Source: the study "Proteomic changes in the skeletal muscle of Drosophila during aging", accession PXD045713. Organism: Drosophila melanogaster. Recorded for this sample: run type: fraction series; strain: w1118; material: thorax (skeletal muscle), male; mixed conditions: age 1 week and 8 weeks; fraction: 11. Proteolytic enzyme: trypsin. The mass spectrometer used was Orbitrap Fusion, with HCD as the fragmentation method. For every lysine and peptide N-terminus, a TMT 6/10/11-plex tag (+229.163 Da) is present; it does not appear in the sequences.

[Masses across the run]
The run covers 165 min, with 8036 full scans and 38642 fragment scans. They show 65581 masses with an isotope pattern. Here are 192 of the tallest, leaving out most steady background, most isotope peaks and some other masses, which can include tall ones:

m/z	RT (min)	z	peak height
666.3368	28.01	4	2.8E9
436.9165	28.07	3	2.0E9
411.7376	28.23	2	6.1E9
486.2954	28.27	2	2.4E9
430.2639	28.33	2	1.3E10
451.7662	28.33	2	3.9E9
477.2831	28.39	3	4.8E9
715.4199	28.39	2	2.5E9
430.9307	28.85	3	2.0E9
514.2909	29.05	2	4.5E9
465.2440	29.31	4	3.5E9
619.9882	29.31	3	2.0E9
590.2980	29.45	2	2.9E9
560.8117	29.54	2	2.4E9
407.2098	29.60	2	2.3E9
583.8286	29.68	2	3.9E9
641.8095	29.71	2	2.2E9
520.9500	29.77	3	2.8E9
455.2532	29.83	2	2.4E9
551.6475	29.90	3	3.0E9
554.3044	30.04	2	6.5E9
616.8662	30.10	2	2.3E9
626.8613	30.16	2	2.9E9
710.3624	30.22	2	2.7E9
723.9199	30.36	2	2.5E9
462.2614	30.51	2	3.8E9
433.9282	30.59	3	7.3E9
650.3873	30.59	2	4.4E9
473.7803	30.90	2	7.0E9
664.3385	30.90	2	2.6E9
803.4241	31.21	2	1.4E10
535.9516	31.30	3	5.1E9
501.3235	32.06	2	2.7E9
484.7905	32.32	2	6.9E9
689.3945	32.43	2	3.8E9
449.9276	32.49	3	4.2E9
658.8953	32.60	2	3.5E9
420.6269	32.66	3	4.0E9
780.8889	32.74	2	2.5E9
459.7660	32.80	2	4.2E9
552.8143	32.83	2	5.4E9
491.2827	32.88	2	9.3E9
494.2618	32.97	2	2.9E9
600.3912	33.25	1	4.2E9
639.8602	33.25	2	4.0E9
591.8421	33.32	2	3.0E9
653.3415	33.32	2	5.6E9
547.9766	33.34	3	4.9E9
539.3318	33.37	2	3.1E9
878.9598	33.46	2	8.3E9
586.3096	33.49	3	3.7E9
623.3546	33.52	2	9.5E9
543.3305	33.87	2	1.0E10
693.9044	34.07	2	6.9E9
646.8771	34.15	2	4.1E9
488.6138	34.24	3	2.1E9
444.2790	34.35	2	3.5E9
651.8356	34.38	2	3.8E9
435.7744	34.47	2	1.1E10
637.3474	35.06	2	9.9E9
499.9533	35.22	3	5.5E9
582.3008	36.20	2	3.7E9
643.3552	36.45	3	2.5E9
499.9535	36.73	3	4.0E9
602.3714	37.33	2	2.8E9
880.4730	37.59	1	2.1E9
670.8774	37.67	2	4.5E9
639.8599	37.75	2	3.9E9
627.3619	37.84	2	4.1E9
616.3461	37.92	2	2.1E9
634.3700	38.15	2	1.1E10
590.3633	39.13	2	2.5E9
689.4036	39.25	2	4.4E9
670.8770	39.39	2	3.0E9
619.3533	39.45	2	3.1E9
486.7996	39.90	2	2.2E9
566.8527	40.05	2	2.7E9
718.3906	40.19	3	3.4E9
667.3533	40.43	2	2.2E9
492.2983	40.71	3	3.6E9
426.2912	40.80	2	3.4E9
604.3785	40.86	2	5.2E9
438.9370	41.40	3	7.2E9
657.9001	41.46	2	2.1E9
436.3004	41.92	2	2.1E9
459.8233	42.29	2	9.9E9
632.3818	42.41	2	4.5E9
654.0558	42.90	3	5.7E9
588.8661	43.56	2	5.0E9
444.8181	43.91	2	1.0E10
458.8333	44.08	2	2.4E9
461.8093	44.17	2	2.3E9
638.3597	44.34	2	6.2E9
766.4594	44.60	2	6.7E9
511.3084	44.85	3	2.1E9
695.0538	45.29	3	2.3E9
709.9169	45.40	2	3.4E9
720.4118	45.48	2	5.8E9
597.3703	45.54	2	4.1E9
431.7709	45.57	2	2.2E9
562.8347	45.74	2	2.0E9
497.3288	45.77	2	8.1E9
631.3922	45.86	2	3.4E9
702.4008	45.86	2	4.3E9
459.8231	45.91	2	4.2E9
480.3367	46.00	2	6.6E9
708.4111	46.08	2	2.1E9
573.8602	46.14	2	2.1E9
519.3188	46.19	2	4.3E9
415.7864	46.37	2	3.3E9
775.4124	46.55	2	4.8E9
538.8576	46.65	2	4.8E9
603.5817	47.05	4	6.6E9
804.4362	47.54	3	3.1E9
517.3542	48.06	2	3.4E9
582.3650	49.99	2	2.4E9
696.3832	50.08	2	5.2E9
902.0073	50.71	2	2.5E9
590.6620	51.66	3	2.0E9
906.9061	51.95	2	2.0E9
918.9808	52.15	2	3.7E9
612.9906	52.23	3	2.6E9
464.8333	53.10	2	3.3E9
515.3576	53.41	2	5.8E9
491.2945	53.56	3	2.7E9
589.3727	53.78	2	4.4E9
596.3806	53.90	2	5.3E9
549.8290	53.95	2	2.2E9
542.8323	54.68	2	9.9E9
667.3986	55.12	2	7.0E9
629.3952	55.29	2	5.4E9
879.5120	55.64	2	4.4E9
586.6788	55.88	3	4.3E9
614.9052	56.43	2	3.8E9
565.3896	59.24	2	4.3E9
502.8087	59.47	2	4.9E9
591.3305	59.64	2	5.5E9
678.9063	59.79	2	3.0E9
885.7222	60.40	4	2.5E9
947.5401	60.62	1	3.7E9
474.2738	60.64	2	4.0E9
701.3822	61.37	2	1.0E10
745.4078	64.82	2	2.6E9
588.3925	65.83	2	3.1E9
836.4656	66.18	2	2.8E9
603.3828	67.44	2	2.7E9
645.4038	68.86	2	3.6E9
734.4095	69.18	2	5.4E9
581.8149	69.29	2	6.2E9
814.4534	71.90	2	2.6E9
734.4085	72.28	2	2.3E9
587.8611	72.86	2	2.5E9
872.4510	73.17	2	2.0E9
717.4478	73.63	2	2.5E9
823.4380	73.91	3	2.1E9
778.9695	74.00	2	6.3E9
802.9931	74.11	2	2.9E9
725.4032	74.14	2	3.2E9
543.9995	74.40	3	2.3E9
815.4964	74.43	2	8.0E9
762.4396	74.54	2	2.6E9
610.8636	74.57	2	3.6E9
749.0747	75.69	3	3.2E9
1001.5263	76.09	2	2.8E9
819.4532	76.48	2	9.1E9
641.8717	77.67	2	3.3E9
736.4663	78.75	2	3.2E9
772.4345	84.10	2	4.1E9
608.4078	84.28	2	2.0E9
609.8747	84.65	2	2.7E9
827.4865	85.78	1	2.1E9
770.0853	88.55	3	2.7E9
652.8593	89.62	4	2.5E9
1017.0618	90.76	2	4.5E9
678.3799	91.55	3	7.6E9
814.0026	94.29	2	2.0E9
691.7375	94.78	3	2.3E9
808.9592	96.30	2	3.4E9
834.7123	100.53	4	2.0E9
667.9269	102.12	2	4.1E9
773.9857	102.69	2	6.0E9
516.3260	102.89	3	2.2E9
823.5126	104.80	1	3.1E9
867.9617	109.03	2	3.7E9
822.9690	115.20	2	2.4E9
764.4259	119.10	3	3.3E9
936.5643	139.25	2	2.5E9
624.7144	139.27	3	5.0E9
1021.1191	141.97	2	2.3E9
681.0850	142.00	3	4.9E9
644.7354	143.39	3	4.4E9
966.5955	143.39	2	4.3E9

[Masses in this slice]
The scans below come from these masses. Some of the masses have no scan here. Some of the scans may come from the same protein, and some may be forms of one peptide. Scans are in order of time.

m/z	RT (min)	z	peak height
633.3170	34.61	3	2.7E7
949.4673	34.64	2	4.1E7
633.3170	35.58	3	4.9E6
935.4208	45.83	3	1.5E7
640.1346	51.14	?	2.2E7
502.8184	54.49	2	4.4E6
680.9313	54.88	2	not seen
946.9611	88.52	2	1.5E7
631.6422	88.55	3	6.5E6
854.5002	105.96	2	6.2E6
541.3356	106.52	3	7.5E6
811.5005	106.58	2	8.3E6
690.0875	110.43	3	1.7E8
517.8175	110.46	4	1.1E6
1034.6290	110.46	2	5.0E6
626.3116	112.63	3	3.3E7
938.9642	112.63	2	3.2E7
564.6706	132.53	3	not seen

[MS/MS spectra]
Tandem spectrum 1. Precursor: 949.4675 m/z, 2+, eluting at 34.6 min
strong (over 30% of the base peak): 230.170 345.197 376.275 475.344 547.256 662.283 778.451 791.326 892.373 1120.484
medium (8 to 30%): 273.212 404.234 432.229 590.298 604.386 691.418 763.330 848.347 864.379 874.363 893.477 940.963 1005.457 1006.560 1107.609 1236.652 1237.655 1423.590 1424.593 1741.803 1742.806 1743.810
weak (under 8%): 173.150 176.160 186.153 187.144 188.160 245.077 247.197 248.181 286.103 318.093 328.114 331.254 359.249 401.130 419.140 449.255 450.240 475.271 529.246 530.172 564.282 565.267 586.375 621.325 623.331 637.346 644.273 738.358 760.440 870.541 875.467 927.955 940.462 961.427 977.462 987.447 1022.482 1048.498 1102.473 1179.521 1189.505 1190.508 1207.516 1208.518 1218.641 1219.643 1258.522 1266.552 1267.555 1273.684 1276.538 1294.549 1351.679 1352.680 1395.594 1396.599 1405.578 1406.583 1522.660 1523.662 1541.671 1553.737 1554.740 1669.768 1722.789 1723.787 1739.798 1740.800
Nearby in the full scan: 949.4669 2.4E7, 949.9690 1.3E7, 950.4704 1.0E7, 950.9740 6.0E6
Peak assignments: y1 = 376.275, y2 = 475.344, y3 = 604.386, y4 = 691.418, y5 = 778.451, y6 = 893.477, y7 = 1006.560, y8 = 1107.609, y9 = 1236.652, y10 = 1351.679, y12 = 1553.737, b1 = 345.197, b2 = 432.229, b3 = 547.256, b4 = 662.283, b5 = 791.326, b6 = 892.373, b7 = 1005.457, b8 = 1120.484, b9 = 1207.516, b10 = 1294.549, b11 = 1423.590, b12 = 1522.660, y1-NH3 = 359.249, y3-H2O = 586.375, y5-H2O = 760.440, y6-H2O = 875.467, y9-H2O = 1218.641, b3-H2O = 529.246, b4-H2O = 644.273, b6-H2O = 874.363, b7-H2O = 987.447, b8-H2O = 1102.473, b9-H2O = 1189.505, b10-H2O = 1276.538, b11-H2O = 1405.578, a2 = 404.234, a5 = 763.330, a6 = 864.379, a7 = 977.462, a9 = 1179.521, a10 = 1266.552, a11 = 1395.594, precursor-H2O++ = 940.462, int(DE) = 245.077, int(SDD) = 318.093, int(DSSE) = 419.140, tag ion = 230.170, b9-H2O M+1 = 1190.508, b9 M+1 = 1208.518, y9-H2O M+1 = 1219.643, y9 M+1 = 1237.655, a10 M+1 = 1267.555, y10 M+1 = 1352.680, a11 M+1 = 1396.599, b11-H2O M+1 = 1406.583, b11 M+1 = 1424.593, b12 M+1 = 1523.662, y12 M+1 = 1554.740
Rank 1: DSDDETIDSSEVK (high)

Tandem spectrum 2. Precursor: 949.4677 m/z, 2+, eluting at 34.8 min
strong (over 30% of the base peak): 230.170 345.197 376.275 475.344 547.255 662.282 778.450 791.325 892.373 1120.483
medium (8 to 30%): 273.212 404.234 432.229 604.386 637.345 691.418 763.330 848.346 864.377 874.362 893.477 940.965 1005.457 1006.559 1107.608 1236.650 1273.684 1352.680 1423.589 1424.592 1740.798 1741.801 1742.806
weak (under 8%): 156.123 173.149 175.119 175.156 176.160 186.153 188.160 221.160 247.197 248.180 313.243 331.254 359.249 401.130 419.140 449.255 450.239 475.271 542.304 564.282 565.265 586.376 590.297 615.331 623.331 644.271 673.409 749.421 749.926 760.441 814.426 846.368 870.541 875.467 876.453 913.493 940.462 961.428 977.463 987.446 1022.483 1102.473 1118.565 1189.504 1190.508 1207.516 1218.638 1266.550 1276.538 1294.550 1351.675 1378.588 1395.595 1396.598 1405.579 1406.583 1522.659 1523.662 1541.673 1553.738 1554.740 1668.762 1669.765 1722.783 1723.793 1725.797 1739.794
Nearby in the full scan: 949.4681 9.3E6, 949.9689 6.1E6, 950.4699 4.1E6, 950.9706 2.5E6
Same precursor as scan 1 and at about the same time. Shared peaks include scan 1's y4, y5, y6, y7, y8, y9, y10 and y12.
Peak assignments: y1 = 376.275, y2 = 475.344, y3 = 604.386, y4 = 691.418, y5 = 778.450, y6 = 893.477, y7 = 1006.559, y8 = 1107.608, y9 = 1236.650, y10 = 1351.675, y12 = 1553.738, b1 = 345.197, b2 = 432.229, b3 = 547.255, b4 = 662.282, b5 = 791.325, b6 = 892.373, b7 = 1005.457, b8 = 1120.483, b9 = 1207.516, b10 = 1294.550, b11 = 1423.589, b12 = 1522.659, y1-NH3 = 359.249, y3-H2O = 586.376, y4-H2O = 673.409, y5-H2O = 760.441, y6-H2O = 875.467, y6-NH3 = 876.453, y9-H2O = 1218.638, b4-H2O = 644.271, b6-H2O = 874.362, b7-H2O = 987.446, b8-H2O = 1102.473, b9-H2O = 1189.504, b10-H2O = 1276.538, b11-H2O = 1405.579, a2 = 404.234, a5 = 763.330, a6 = 864.377, a7 = 977.463, a10 = 1266.550, a11 = 1395.595, precursor-H2O++ = 940.462, int(DSSE) = 419.140, tag ion = 230.170, precursor-H2O++ M+1 = 940.965, b9-H2O M+1 = 1190.508, y10 M+1 = 1352.680, a11 M+1 = 1396.598, b11-H2O M+1 = 1406.583, b11 M+1 = 1424.592, b12 M+1 = 1523.662, y12 M+1 = 1554.740
Rank 1: DSDDETIDSSEVK (high)

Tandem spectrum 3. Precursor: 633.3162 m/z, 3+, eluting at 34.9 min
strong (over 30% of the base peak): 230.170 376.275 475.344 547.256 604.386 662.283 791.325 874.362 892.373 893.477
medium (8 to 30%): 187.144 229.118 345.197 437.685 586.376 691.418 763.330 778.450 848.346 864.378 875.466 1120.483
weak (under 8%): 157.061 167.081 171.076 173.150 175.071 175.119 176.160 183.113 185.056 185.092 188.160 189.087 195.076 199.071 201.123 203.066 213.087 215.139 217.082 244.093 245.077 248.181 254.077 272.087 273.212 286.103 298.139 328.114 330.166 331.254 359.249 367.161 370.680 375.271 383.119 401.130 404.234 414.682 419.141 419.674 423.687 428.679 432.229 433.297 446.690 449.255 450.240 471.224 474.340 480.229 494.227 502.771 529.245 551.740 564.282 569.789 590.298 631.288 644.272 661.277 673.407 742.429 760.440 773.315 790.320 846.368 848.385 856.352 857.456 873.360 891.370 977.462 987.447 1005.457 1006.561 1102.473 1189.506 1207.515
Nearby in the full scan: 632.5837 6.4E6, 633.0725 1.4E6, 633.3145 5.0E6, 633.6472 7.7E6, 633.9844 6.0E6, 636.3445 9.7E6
Same neutral mass as scan 2, at another charge and at about the same time. Recurring here: scan 2's b9, y1, y2, y3, y4, y5, y6 and y7.
Peak assignments: y1 = 376.275, y2 = 475.344, y3 = 604.386, y4 = 691.418, y5 = 778.450, y6 = 893.477, y7 = 1006.561, b1 = 345.197, b2 = 432.229, b3 = 547.256, b4 = 662.283, b5 = 791.325, b6 = 892.373, b7 = 1005.457, b8 = 1120.483, b9 = 1207.515, y1-NH3 = 359.249, y3-H2O = 586.376, y4-H2O = 673.407, y5-H2O = 760.440, y6-H2O = 875.466, b3-H2O = 529.245, b4-H2O = 644.272, b5-H2O = 773.315, b6-H2O = 874.362, b7-H2O = 987.447, b8-H2O = 1102.473, b9-H2O = 1189.506, a2 = 404.234, a5 = 763.330, a6 = 864.378, a7 = 977.462, int(SS-H2O) = 157.061, int(SS) = 175.071, int(SD-H2O) = 185.056, int(TI-CO) = 187.144, int(SE-CO) = 189.087, int(SE-H2O) = 199.071, int(ID-CO) = 201.123, int(SD) = 203.066, int(TI) = 215.139, int(SE) = 217.082, int(ID) = 229.118, int(DE) = 245.077, int(TID) = 330.166, int(DSSE) = 419.141, tag ion = 230.170
Rank 1: DSDDETIDSSEVK (high)

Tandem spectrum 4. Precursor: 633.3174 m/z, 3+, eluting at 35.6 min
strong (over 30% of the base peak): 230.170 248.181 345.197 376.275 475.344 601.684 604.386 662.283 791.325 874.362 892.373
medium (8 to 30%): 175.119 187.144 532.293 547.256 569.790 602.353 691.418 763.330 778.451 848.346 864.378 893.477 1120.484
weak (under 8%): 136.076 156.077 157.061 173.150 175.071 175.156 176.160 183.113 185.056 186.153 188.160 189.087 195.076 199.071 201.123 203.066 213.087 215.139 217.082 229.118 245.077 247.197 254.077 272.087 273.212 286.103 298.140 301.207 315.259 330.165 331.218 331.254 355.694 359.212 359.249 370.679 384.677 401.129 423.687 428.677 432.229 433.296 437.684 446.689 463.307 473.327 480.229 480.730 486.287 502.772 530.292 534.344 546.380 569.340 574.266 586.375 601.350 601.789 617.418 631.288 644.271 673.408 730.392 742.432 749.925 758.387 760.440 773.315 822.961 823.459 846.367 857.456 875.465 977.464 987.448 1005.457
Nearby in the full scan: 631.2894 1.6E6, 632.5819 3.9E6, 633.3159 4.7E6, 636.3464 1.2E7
Same precursor as scan 3. Shared peaks include that scan's b7, b8, y1, y2, y3, y4, y5 and y6.
Peak assignments: y1 = 376.275, y2 = 475.344, y3 = 604.386, y4 = 691.418, y5 = 778.451, y6 = 893.477, b1 = 345.197, b2 = 432.229, b3 = 547.256, b4 = 662.283, b5 = 791.325, b6 = 892.373, b7 = 1005.457, b8 = 1120.484, y1-NH3 = 359.249, y3-H2O = 586.375, y4-H2O = 673.408, y5-H2O = 760.440, y6-H2O = 875.465, b4-H2O = 644.271, b5-H2O = 773.315, b6-H2O = 874.362, b7-H2O = 987.448, a5 = 763.330, a6 = 864.378, a7 = 977.464, int(SS-H2O) = 157.061, int(SS) = 175.071, int(SD-H2O) = 185.056, int(TI-CO) = 187.144, int(SE-CO) = 189.087, int(SE-H2O) = 199.071, int(ID-CO) = 201.123, int(SD) = 203.066, int(TI) = 215.139, int(SE) = 217.082, int(ID) = 229.118, int(DE) = 245.077, int(TID) = 330.165, tag ion = 230.170
Rank 1: DSDDETIDSSEVK (high)

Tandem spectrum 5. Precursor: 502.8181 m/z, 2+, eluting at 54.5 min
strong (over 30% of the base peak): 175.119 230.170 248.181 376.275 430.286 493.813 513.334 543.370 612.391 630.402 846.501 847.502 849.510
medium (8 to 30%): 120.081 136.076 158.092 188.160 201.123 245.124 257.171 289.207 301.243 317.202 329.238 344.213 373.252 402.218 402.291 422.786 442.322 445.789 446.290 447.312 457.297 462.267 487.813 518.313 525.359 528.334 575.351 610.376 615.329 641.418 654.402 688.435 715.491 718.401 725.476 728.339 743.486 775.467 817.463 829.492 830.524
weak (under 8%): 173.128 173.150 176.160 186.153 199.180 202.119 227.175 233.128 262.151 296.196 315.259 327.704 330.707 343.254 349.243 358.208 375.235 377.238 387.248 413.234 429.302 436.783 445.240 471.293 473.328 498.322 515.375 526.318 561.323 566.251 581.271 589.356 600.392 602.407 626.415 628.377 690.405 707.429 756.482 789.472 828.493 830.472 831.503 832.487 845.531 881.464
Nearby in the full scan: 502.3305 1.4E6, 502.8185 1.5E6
Peak assignments: y1 = 175.119, y2 = 262.151, y3 = 375.235, y4 = 462.267, y5 = 575.351, y6 = 688.435, b1 = 317.202, b2 = 430.286, b3 = 543.370, b4 = 630.402, b5 = 743.486, b6 = 830.524, y1-NH3 = 158.092, y2-NH3 = 245.124, y3-NH3 = 358.208, y4-NH3 = 445.240, b3-H2O = 525.359, b4-H2O = 612.391, b5-H2O = 725.476, a1 = 289.207, a2 = 402.291, a3 = 515.375, a4 = 602.407, a5 = 715.491, precursor-H2O++ = 493.813, tag ion = 230.170
Rank 1: SLLSLSR (high)
Probable second peptide in the scan: VLM[+15.9949]EYIHK/3 at m/z 502.96, with y1 = 376.275, b2 = 442.322, y2 = 513.334, b3 = 589.356, y3 = 626.415, b4 = 718.401, b5 = 881.464

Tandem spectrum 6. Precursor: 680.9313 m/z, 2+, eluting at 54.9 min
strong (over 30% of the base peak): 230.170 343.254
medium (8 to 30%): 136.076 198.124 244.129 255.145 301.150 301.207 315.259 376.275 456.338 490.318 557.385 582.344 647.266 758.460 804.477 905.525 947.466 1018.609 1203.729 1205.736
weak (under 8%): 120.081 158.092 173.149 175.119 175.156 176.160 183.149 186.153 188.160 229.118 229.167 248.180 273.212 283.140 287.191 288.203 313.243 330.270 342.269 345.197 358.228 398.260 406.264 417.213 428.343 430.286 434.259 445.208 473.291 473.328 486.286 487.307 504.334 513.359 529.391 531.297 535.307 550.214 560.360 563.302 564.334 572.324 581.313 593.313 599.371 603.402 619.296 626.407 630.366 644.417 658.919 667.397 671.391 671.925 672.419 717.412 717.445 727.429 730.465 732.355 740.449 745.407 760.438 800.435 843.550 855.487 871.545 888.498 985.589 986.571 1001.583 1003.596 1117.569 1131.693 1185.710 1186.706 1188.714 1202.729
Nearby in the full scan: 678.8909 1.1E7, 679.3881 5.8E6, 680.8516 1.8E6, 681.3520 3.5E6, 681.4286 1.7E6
Peak assignments: y1 = 376.275, y2 = 490.318, y3 = 603.402, y4 = 717.445, y5 = 804.477, y6 = 905.525, y7 = 1018.609, b1 = 343.254, b2 = 456.338, b3 = 557.385, b4 = 644.417, b5 = 758.460, b6 = 871.545, b7 = 985.589, y2-NH3 = 473.291, y6-NH3 = 888.498, y7-NH3 = 1001.583, b4-H2O = 626.407, b5-H2O = 740.449, a1 = 315.259, a2 = 428.343, a3 = 529.391, a5 = 730.465, a6 = 843.550, precursor-H2O++ = 671.925, precursor-NH3++ = 672.419, tag ion = 230.170
Rank 1: ILTSNINK (high)

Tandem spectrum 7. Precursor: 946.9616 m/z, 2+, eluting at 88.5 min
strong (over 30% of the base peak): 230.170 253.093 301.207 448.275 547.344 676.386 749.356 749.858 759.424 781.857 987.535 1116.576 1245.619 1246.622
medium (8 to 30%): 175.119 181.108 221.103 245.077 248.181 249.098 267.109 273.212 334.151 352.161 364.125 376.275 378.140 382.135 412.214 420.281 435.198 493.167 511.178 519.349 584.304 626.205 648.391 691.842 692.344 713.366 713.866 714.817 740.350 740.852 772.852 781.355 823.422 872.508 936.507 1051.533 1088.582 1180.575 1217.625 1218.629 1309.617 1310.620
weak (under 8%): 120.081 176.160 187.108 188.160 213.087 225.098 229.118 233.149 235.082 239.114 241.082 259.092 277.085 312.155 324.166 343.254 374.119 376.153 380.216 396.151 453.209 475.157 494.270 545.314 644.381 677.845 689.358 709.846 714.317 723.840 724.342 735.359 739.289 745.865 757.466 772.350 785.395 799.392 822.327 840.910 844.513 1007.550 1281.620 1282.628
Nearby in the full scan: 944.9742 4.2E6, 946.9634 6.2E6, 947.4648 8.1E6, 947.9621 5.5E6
Peak assignments: y2 = 233.149, y5 = 584.304, b1 = 301.207, b2 = 448.275, b3 = 547.344, b4 = 676.386, b5 = 823.422, b6 = 936.507, b7 = 1051.533, b8 = 1180.575, b9 = 1309.617, b10++ = 723.840, b11++ = 781.355, y12-H2O++ = 714.317, b5-CH4SO = 759.424, b6-CH4SO = 872.508, b7-CH4SO = 987.535, b8-CH4SO = 1116.576, b9-CH4SO = 1245.619, b11-H2O++ = 772.350, a1 = 273.212, a2 = 420.281, a3 = 519.349, a4 = 648.391, a9 = 1281.620, int(HDV) = 352.161, int(EHD-H2O) = 364.125, int(DEE) = 374.119, int(VEM[+15.9949]) = 376.153, int(EEH-H2O) = 378.140, int(EHD) = 382.135, int(EEH) = 396.151, int(HDVT) = 453.209, int(DEEH) = 511.178, immonium F = 120.081, tag ion = 230.170, y12-H2O++ M+1 = 714.817, b10++ M+1 = 724.342, b11++ M+1 = 781.857, b9-CH4SO M+1 = 1246.622, a9 M+1 = 1282.628, b9 M+1 = 1310.620
Rank 1: AFVEM[+15.9949]LDEEHDVTL (high)

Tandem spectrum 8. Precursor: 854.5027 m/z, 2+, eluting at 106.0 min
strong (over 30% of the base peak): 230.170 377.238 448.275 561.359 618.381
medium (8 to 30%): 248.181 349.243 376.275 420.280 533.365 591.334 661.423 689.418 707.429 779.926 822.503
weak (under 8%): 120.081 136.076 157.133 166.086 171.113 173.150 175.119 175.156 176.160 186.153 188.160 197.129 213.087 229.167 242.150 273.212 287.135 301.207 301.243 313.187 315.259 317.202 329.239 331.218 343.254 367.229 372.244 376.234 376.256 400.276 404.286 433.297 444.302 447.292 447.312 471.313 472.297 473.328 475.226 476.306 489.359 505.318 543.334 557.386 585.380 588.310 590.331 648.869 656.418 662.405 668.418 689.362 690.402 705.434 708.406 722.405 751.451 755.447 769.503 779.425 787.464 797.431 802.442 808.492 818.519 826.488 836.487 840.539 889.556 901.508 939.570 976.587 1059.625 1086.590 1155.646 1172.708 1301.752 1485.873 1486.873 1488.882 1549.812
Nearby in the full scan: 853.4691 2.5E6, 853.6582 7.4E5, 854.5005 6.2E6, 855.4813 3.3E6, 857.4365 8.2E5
Peak assignments: y1 = 376.275, y2 = 489.359, y4 = 705.434, y5 = 818.519, y6 = 889.556, y7 = 976.587, b1 = 343.254, b2 = 472.297, b3 = 585.380, y8-CH4SO = 1059.625, y9-CH4SO = 1172.708, y10-CH4SO = 1301.752, b4-CH4SO = 668.418, b5-CH4SO = 755.447, b6-CH4SO = 826.488, b7-CH4SO = 939.570, b9-CH4SO = 1155.646, a1 = 315.259, a2 = 444.302, a3 = 557.386, precursor-CH4SO++ = 822.503, tag ion = 230.170
Rank 1: LELM[+15.9949]SALSELK (fairly high)

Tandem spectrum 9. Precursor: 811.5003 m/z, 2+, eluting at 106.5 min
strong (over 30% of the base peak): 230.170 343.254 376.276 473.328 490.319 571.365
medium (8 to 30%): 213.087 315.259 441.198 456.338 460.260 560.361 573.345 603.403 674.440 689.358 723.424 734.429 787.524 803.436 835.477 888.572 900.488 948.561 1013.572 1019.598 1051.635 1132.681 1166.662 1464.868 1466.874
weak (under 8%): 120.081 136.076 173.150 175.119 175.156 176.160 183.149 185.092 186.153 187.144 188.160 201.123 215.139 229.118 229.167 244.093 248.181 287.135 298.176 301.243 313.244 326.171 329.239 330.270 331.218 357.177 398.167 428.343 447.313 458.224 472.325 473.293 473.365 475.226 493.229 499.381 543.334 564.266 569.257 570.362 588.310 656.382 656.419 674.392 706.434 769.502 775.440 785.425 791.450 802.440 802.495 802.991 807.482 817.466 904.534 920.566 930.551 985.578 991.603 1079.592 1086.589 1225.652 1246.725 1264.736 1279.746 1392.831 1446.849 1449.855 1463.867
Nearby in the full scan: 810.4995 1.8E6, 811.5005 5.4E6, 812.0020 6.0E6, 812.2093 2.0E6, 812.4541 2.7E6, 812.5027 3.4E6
Peak assignments: y1 = 376.276, y2 = 490.319, y3 = 603.403, y4 = 674.440, y5 = 787.524, y6 = 888.572, y7 = 1051.635, y8 = 1166.662, y9 = 1279.746, b1 = 343.254, b2 = 456.338, b3 = 571.365, b4 = 734.429, b5 = 835.477, b6 = 948.561, b7 = 1019.598, b8 = 1132.681, b9 = 1246.725, y2-NH3 = 473.293, b5-H2O = 817.466, b6-H2O = 930.551, a1 = 315.259, a2 = 428.343, a4 = 706.434, a5 = 807.482, a6 = 920.566, a7 = 991.603, precursor-H2O++ = 802.495, precursor-NH3++ = 802.991, int(TL-CO) = 187.144, int(LD-CO) = 201.123, int(TL) = 215.139, int(LD) = 229.118, int(LDYT) = 493.229, immonium Y = 136.076, tag ion = 230.170
Rank 1: LLDYTLAINK (high)

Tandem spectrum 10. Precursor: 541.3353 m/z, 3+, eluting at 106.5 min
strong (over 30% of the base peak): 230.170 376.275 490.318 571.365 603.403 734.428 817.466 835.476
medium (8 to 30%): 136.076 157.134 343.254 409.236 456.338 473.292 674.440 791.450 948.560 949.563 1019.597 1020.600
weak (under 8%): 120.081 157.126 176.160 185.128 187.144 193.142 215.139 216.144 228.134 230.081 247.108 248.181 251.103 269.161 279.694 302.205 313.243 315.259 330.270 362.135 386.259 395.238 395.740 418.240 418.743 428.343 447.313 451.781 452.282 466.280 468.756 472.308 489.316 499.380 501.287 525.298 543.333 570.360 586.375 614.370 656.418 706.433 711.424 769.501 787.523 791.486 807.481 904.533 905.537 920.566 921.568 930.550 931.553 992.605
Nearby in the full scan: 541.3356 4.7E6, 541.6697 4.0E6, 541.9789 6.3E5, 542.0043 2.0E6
The same neutral mass as scan 9, in a different charge state and at about the same time. Shared peaks include scan 9's b5, b6, b7, y1, y2, y3, y4 and y5.
Peak assignments: y1 = 376.275, y2 = 490.318, y3 = 603.403, y3++ = 302.205, y4 = 674.440, y5 = 787.523, b1 = 343.254, b2 = 456.338, b3 = 571.365, b4 = 734.428, b5 = 835.476, b6 = 948.560, b7 = 1019.597, y2-H2O = 472.308, y2-NH3 = 473.292, y3-NH3 = 586.375, b5-H2O = 817.466, b6-H2O = 930.550, a1 = 315.259, a2 = 428.343, a4 = 706.433, a5 = 807.481, a6 = 920.566, int(LA-CO) = 157.134, int(LA) = 185.128, int(TL-CO) = 187.144, int(TL) = 215.139, int(IN) = 228.134, immonium Y = 136.076, tag ion = 230.170, b6-H2O M+1 = 931.553
Rank 1: LLDYTLAINK (high)

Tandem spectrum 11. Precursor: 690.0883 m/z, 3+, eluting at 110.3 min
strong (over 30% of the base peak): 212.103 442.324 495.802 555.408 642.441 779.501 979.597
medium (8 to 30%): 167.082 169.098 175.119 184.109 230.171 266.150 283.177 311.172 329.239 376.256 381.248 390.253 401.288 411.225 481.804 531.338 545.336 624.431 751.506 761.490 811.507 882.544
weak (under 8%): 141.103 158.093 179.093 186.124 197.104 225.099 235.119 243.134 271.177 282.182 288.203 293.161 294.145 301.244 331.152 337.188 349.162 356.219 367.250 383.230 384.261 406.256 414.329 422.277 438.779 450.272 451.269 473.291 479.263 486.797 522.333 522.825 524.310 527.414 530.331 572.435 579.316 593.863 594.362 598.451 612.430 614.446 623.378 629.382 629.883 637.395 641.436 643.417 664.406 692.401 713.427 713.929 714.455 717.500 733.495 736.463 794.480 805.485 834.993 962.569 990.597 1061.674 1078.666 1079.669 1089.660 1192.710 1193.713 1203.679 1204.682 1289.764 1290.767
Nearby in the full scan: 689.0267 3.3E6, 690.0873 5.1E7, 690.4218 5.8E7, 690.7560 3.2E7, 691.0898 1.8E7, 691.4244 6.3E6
Peak assignments: y1 = 175.119, y2 = 288.203, y3 = 401.288, y4 = 530.331, y5 = 643.417, y6 = 714.455, y7 = 811.507, y7++ = 406.256, y8 = 882.544, y9 = 979.597, y10 = 1078.666, y11 = 1192.710, y12 = 1289.764, b1 = 329.239, b2 = 442.324, b3 = 555.408, b4 = 642.441, b5 = 779.501, b5++ = 390.253, b6++ = 438.779, b7 = 990.597, b7++ = 495.802, b8 = 1089.660, b8++ = 545.336, b9++ = 593.863, b10++ = 629.382, b12++ = 713.427, y1-NH3 = 158.093, y2-NH3 = 271.177, y3-NH3 = 384.261, y7-NH3 = 794.480, y9-NH3 = 962.569, b4-H2O = 624.431, b5-H2O = 761.490, b5-H2O++ = 381.248, b7-H2O++ = 486.797, a1 = 301.244, a2 = 414.329, a3 = 527.414, a4 = 614.446, a5 = 751.506, a8 = 1061.674, int(PA-CO) = 141.103, int(PA) = 169.098, int(PN-CO) = 184.109, int(SH-CO) = 197.104, int(PN) = 212.103, int(SH) = 225.099, int(HP) = 235.119, int(LE) = 243.134, int(PAP) = 266.150, int(PAL) = 282.182, int(PNV) = 311.172, int(PAPA) = 337.188, int(HPN) = 349.162, int(LEL) = 356.219, int(PALE) = 411.225, int(PAPAL) = 450.272, int(LISH) = 451.269, int(PNVPA) = 479.263, int(PALEL) = 524.310, int(PAPALE) = 579.316, int(PALELL) = 637.395, tag ion = 230.171, b9++ M+1 = 594.362, b10++ M+1 = 629.883, y10 M+1 = 1079.669, y11 M+1 = 1193.713, y12 M+1 = 1290.767
Rank 1: VLISHPNVPAPALELLR (high)

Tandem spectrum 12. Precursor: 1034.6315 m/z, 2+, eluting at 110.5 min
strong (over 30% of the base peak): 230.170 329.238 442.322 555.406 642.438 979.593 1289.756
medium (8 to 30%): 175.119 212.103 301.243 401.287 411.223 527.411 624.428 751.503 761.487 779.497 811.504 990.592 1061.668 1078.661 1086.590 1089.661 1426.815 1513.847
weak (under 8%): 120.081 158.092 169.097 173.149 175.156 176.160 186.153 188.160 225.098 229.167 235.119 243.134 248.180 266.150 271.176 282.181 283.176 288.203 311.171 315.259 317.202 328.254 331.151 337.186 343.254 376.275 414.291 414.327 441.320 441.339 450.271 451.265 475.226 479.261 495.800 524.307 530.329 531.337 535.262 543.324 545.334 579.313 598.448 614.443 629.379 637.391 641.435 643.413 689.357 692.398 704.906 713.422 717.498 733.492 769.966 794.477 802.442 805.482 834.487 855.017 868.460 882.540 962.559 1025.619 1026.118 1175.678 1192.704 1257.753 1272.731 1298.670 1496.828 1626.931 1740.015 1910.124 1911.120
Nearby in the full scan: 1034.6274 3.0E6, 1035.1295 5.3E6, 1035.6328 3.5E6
The same neutral mass as scan 11, at another charge and at about the same time. The peaks in common include that scan's y4, y5, y7, y8, y9, y10, y11 and y12.
Peak assignments: y1 = 175.119, y2 = 288.203, y3 = 401.287, y4 = 530.329, y5 = 643.413, y7 = 811.504, y8 = 882.540, y9 = 979.593, y10 = 1078.661, y11 = 1192.704, y12 = 1289.756, y13 = 1426.815, y14 = 1513.847, y15 = 1626.931, y16 = 1740.015, b1 = 329.238, b2 = 442.322, b3 = 555.406, b4 = 642.438, b5 = 779.497, b7 = 990.592, b8 = 1089.661, b8++ = 545.334, b10 = 1257.753, b10++ = 629.379, b12++ = 713.422, b13++ = 769.966, b14++ = 834.487, y1-NH3 = 158.092, y2-NH3 = 271.176, y7-NH3 = 794.477, y9-NH3 = 962.559, y11-NH3 = 1175.678, y12-NH3 = 1272.731, y14-NH3 = 1496.828, b4-H2O = 624.428, b5-H2O = 761.487, b12-NH3++ = 704.906, a1 = 301.243, a2 = 414.327, a3 = 527.411, a4 = 614.443, a5 = 751.503, a8 = 1061.668, precursor-H2O++ = 1025.619, precursor-NH3++ = 1026.118, int(PA) = 169.097, int(PN) = 212.103, int(SH) = 225.098, int(HP) = 235.119, int(LE) = 243.134, int(PAP) = 266.150, int(PAL) = 282.181, int(PNV) = 311.171, int(PAPA) = 337.186, int(PALE) = 411.223, int(PAPAL) = 450.271, int(LISH) = 451.265, int(PNVPA) = 479.261, int(PALEL) = 524.307, int(PAPALE) = 579.313, int(PALELL) = 637.391, tag ion = 230.170
Rank 1: VLISHPNVPAPALELLR (high)

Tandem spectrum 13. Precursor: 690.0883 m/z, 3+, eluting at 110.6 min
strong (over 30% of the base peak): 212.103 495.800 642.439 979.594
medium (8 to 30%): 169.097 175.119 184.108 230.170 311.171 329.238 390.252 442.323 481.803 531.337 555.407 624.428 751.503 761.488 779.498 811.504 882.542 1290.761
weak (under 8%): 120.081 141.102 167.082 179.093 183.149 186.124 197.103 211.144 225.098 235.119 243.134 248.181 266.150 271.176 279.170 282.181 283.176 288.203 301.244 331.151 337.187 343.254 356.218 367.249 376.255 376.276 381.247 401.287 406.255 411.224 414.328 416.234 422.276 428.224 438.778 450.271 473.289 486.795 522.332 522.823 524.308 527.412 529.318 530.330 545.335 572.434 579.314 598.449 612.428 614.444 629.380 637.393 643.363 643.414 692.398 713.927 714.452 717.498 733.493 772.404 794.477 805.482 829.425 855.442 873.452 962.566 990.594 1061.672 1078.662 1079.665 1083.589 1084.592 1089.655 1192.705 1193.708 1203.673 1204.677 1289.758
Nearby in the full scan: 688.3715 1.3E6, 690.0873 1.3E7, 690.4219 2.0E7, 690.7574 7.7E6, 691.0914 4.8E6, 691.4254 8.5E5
The same precursor as scan 11 and at about the same time. The peaks in common include scan 11's y6, y7, y7++, y8, y9, y10, y11 and y12.
Peak assignments: y1 = 175.119, y2 = 288.203, y3 = 401.287, y4 = 530.330, y5 = 643.414, y6 = 714.452, y7 = 811.504, y7++ = 406.255, y8 = 882.542, y9 = 979.594, y10 = 1078.662, y11 = 1192.705, y12 = 1289.758, b1 = 329.238, b2 = 442.323, b3 = 555.407, b4 = 642.439, b5 = 779.498, b5++ = 390.252, b6++ = 438.778, b7 = 990.594, b7++ = 495.800, b8 = 1089.655, b8++ = 545.335, b10++ = 629.380, y2-NH3 = 271.176, y7-NH3 = 794.477, y9-NH3 = 962.566, b4-H2O = 624.428, b5-H2O = 761.488, b5-H2O++ = 381.247, b7-H2O++ = 486.795, a1 = 301.244, a2 = 414.328, a3 = 527.412, a4 = 614.444, a5 = 751.503, a8 = 1061.672, int(PA-CO) = 141.102, int(PA) = 169.097, int(PN-CO) = 184.108, int(SH-CO) = 197.103, int(PN) = 212.103, int(SH) = 225.098, int(HP) = 235.119, int(LE) = 243.134, int(PAP) = 266.150, int(PAL) = 282.181, int(PNV) = 311.171, int(PAPA) = 337.187, int(LEL) = 356.218, int(PALE) = 411.224, int(PAPAL) = 450.271, int(PALEL) = 524.308, int(PAPALE) = 579.314, int(PALELL) = 637.393, tag ion = 230.170, y10 M+1 = 1079.665, y11 M+1 = 1193.708, y12 M+1 = 1290.761
Rank 1: VLISHPNVPAPALELLR (high)

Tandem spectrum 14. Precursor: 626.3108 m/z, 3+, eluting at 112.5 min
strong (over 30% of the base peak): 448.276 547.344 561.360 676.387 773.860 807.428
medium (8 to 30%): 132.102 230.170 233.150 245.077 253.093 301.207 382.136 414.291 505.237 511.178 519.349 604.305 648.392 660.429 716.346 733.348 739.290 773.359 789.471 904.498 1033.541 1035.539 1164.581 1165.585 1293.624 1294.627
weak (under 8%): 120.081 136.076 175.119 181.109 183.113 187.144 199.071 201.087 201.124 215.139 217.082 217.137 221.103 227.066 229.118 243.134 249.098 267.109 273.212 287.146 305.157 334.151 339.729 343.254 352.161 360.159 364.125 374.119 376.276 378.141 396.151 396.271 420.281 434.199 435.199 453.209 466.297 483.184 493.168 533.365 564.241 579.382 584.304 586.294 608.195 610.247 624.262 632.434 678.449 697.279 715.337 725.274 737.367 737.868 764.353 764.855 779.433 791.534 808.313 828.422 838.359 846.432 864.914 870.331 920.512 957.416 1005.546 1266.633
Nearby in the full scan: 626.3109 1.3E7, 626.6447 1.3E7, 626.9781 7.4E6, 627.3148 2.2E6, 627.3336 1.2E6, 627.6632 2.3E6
Compared with scan 7, this peptide measures about 16.00 Da lighter. The peaks in common include scan 7's b1, b2, b3, b4, y2 and y5. Moved by the same mass: scan 7's b5 to 807.428, b6 to 920.512, b7 to 1035.539, b8 to 1164.581, b9 to 1293.624.
Peak assignments: y1 = 132.102, y2 = 233.150, y5 = 584.304, y8 = 957.416, b1 = 301.207, b2 = 448.276, b3 = 547.344, b4 = 676.387, b5 = 807.428, b6 = 920.512, b7 = 1035.539, b8 = 1164.581, b9 = 1293.624, b11++ = 773.359, y2-H2O = 215.139, b11-H2O++ = 764.353, a1 = 273.212, a2 = 420.281, a3 = 519.349, a4 = 648.392, a5 = 779.433, int(HDV) = 352.161, int(VEM) = 360.159, int(EHD-H2O) = 364.125, int(DEE) = 374.119, int(EEH-H2O) = 378.141, int(EHD) = 382.136, int(EEH) = 396.151, int(HDVT) = 453.209, int(DEEH) = 511.178, immonium F = 120.081, tag ion = 230.170, b11-H2O++ M+1 = 764.855, b8 M+1 = 1165.585
Rank 1: AFVEMLDEEHDVTL (high)

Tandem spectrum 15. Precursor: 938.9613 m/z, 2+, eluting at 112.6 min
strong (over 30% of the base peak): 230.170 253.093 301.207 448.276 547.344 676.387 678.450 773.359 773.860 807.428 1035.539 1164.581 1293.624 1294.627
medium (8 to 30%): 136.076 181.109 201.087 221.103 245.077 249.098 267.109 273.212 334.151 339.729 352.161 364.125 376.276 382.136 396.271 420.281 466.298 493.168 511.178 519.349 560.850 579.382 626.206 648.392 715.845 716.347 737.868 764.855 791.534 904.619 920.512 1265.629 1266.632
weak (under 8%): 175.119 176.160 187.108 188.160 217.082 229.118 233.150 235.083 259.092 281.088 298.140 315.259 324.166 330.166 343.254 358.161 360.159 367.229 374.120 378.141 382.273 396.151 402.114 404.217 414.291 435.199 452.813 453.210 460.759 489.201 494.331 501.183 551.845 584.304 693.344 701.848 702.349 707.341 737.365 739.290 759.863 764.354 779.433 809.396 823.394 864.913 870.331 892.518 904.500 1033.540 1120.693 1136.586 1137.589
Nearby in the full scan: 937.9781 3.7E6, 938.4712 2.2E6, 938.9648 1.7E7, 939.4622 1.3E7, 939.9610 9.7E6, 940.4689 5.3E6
The same neutral mass as scan 14, in a different charge state and at about the same time. Recurring here: scan 14's b5, b6, b7, b8, b9, b11++, y2 and y5.
Peak assignments: y2 = 233.150, y5 = 584.304, b1 = 301.207, b2 = 448.276, b3 = 547.344, b4 = 676.387, b5 = 807.428, b6 = 920.512, b7 = 1035.539, b8 = 1164.581, b9 = 1293.624, b10++ = 715.845, b11++ = 773.359, b11-H2O++ = 764.354, a1 = 273.212, a2 = 420.281, a3 = 519.349, a4 = 648.392, a5 = 779.433, a6 = 892.518, a8 = 1136.586, a9 = 1265.629, int(HDV) = 352.161, int(LDE) = 358.161, int(VEM) = 360.159, int(EHD-H2O) = 364.125, int(DEE) = 374.120, int(EEH-H2O) = 378.141, int(EHD) = 382.136, int(EEH) = 396.151, int(HDVT) = 453.210, int(EMLD) = 489.201, int(DEEH) = 511.178, tag ion = 230.170, b10++ M+1 = 716.347, b11-H2O++ M+1 = 764.855, b11++ M+1 = 773.860, a8 M+1 = 1137.589, a9 M+1 = 1266.632, b9 M+1 = 1294.627
Rank 1: AFVEMLDEEHDVTL (high)

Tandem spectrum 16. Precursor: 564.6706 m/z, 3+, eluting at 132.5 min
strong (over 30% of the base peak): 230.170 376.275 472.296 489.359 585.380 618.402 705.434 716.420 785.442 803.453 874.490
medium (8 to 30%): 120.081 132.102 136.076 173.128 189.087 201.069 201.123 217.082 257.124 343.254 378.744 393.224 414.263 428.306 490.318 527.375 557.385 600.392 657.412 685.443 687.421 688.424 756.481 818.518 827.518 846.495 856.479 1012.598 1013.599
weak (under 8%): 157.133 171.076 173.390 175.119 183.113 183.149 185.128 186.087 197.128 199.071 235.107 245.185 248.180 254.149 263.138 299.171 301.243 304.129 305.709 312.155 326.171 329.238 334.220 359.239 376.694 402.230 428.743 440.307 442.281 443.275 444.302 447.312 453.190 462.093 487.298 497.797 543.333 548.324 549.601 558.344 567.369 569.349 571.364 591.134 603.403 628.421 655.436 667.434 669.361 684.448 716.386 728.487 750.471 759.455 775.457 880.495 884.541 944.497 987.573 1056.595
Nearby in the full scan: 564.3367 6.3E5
Relative to scan 8, the neutral mass is about 16.00 Da lighter. Shared peaks include that scan's b1, b2, b3, y1, y2, y4 and y5.
Peak assignments: y1 = 376.275, y2 = 489.359, y2++ = 245.185, y3 = 618.402, y4 = 705.434, y5 = 818.518, b1 = 343.254, b2 = 472.296, b3 = 585.380, b4 = 716.420, b5 = 803.453, b6 = 874.490, b7 = 987.573, y3-H2O = 600.392, y4-H2O = 687.421, b3-H2O = 567.369, b5-H2O = 785.442, b6-H2O = 856.479, b8-H2O = 1056.595, a2 = 444.302, a3 = 557.385, a4 = 688.424, a5 = 775.457, a6 = 846.495, int(AL-CO) = 157.133, int(LS-CO) = 173.128, int(LS-H2O) = 183.113, int(AL) = 185.128, int(SE-CO) = 189.087, int(SE-H2O) = 199.071, int(LS) = 201.123, int(SE) = 217.082, tag ion = 230.170
Rank 1: LELMSALSELK (high)

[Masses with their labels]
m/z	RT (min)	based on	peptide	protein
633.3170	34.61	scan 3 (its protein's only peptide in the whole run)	DSDDETIDSSEVK	snu (rests on one peptide)
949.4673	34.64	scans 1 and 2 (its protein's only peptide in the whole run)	DSDDETIDSSEVK	snu (rests on one peptide)
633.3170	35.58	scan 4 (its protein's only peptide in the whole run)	DSDDETIDSSEVK	snu (rests on one peptide)
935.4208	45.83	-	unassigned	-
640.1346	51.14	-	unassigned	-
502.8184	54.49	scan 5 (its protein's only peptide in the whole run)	SLLSLSR	RE28276p (Q8MQJ0) (rests on one peptide)
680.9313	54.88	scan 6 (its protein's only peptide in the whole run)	ILTSNINK	RhoGAP102A (rests on one peptide)
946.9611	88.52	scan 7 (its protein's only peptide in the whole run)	AFVEM[+15.9949]LDEEHDVTL	EndoB (rests on one peptide)
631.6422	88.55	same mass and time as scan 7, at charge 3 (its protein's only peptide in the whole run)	AFVEM[+15.9949]LDEEHDVTL	EndoB (rests on one peptide)
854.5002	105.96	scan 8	LELM[+15.9949]SALSELK	Liprin-beta
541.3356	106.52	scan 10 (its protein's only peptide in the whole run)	LLDYTLAINK	Mtr3 (rests on one peptide)
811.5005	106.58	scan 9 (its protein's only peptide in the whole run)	LLDYTLAINK	Mtr3 (rests on one peptide)
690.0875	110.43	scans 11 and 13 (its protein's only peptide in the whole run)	VLISHPNVPAPALELLR	Glyoxylate reductase/hydroxypyruvate reductase (Q9VII9) (rests on one peptide)
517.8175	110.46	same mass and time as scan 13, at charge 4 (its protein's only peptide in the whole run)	VLISHPNVPAPALELLR	Glyoxylate reductase/hydroxypyruvate reductase (Q9VII9) (rests on one peptide)
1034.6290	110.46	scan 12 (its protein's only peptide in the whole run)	VLISHPNVPAPALELLR	Glyoxylate reductase/hydroxypyruvate reductase (Q9VII9) (rests on one peptide)
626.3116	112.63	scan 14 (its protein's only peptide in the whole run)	AFVEMLDEEHDVTL	EndoB (rests on one peptide)
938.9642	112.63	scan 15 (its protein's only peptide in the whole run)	AFVEMLDEEHDVTL	EndoB (rests on one peptide)
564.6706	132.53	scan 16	LELMSALSELK	Liprin-beta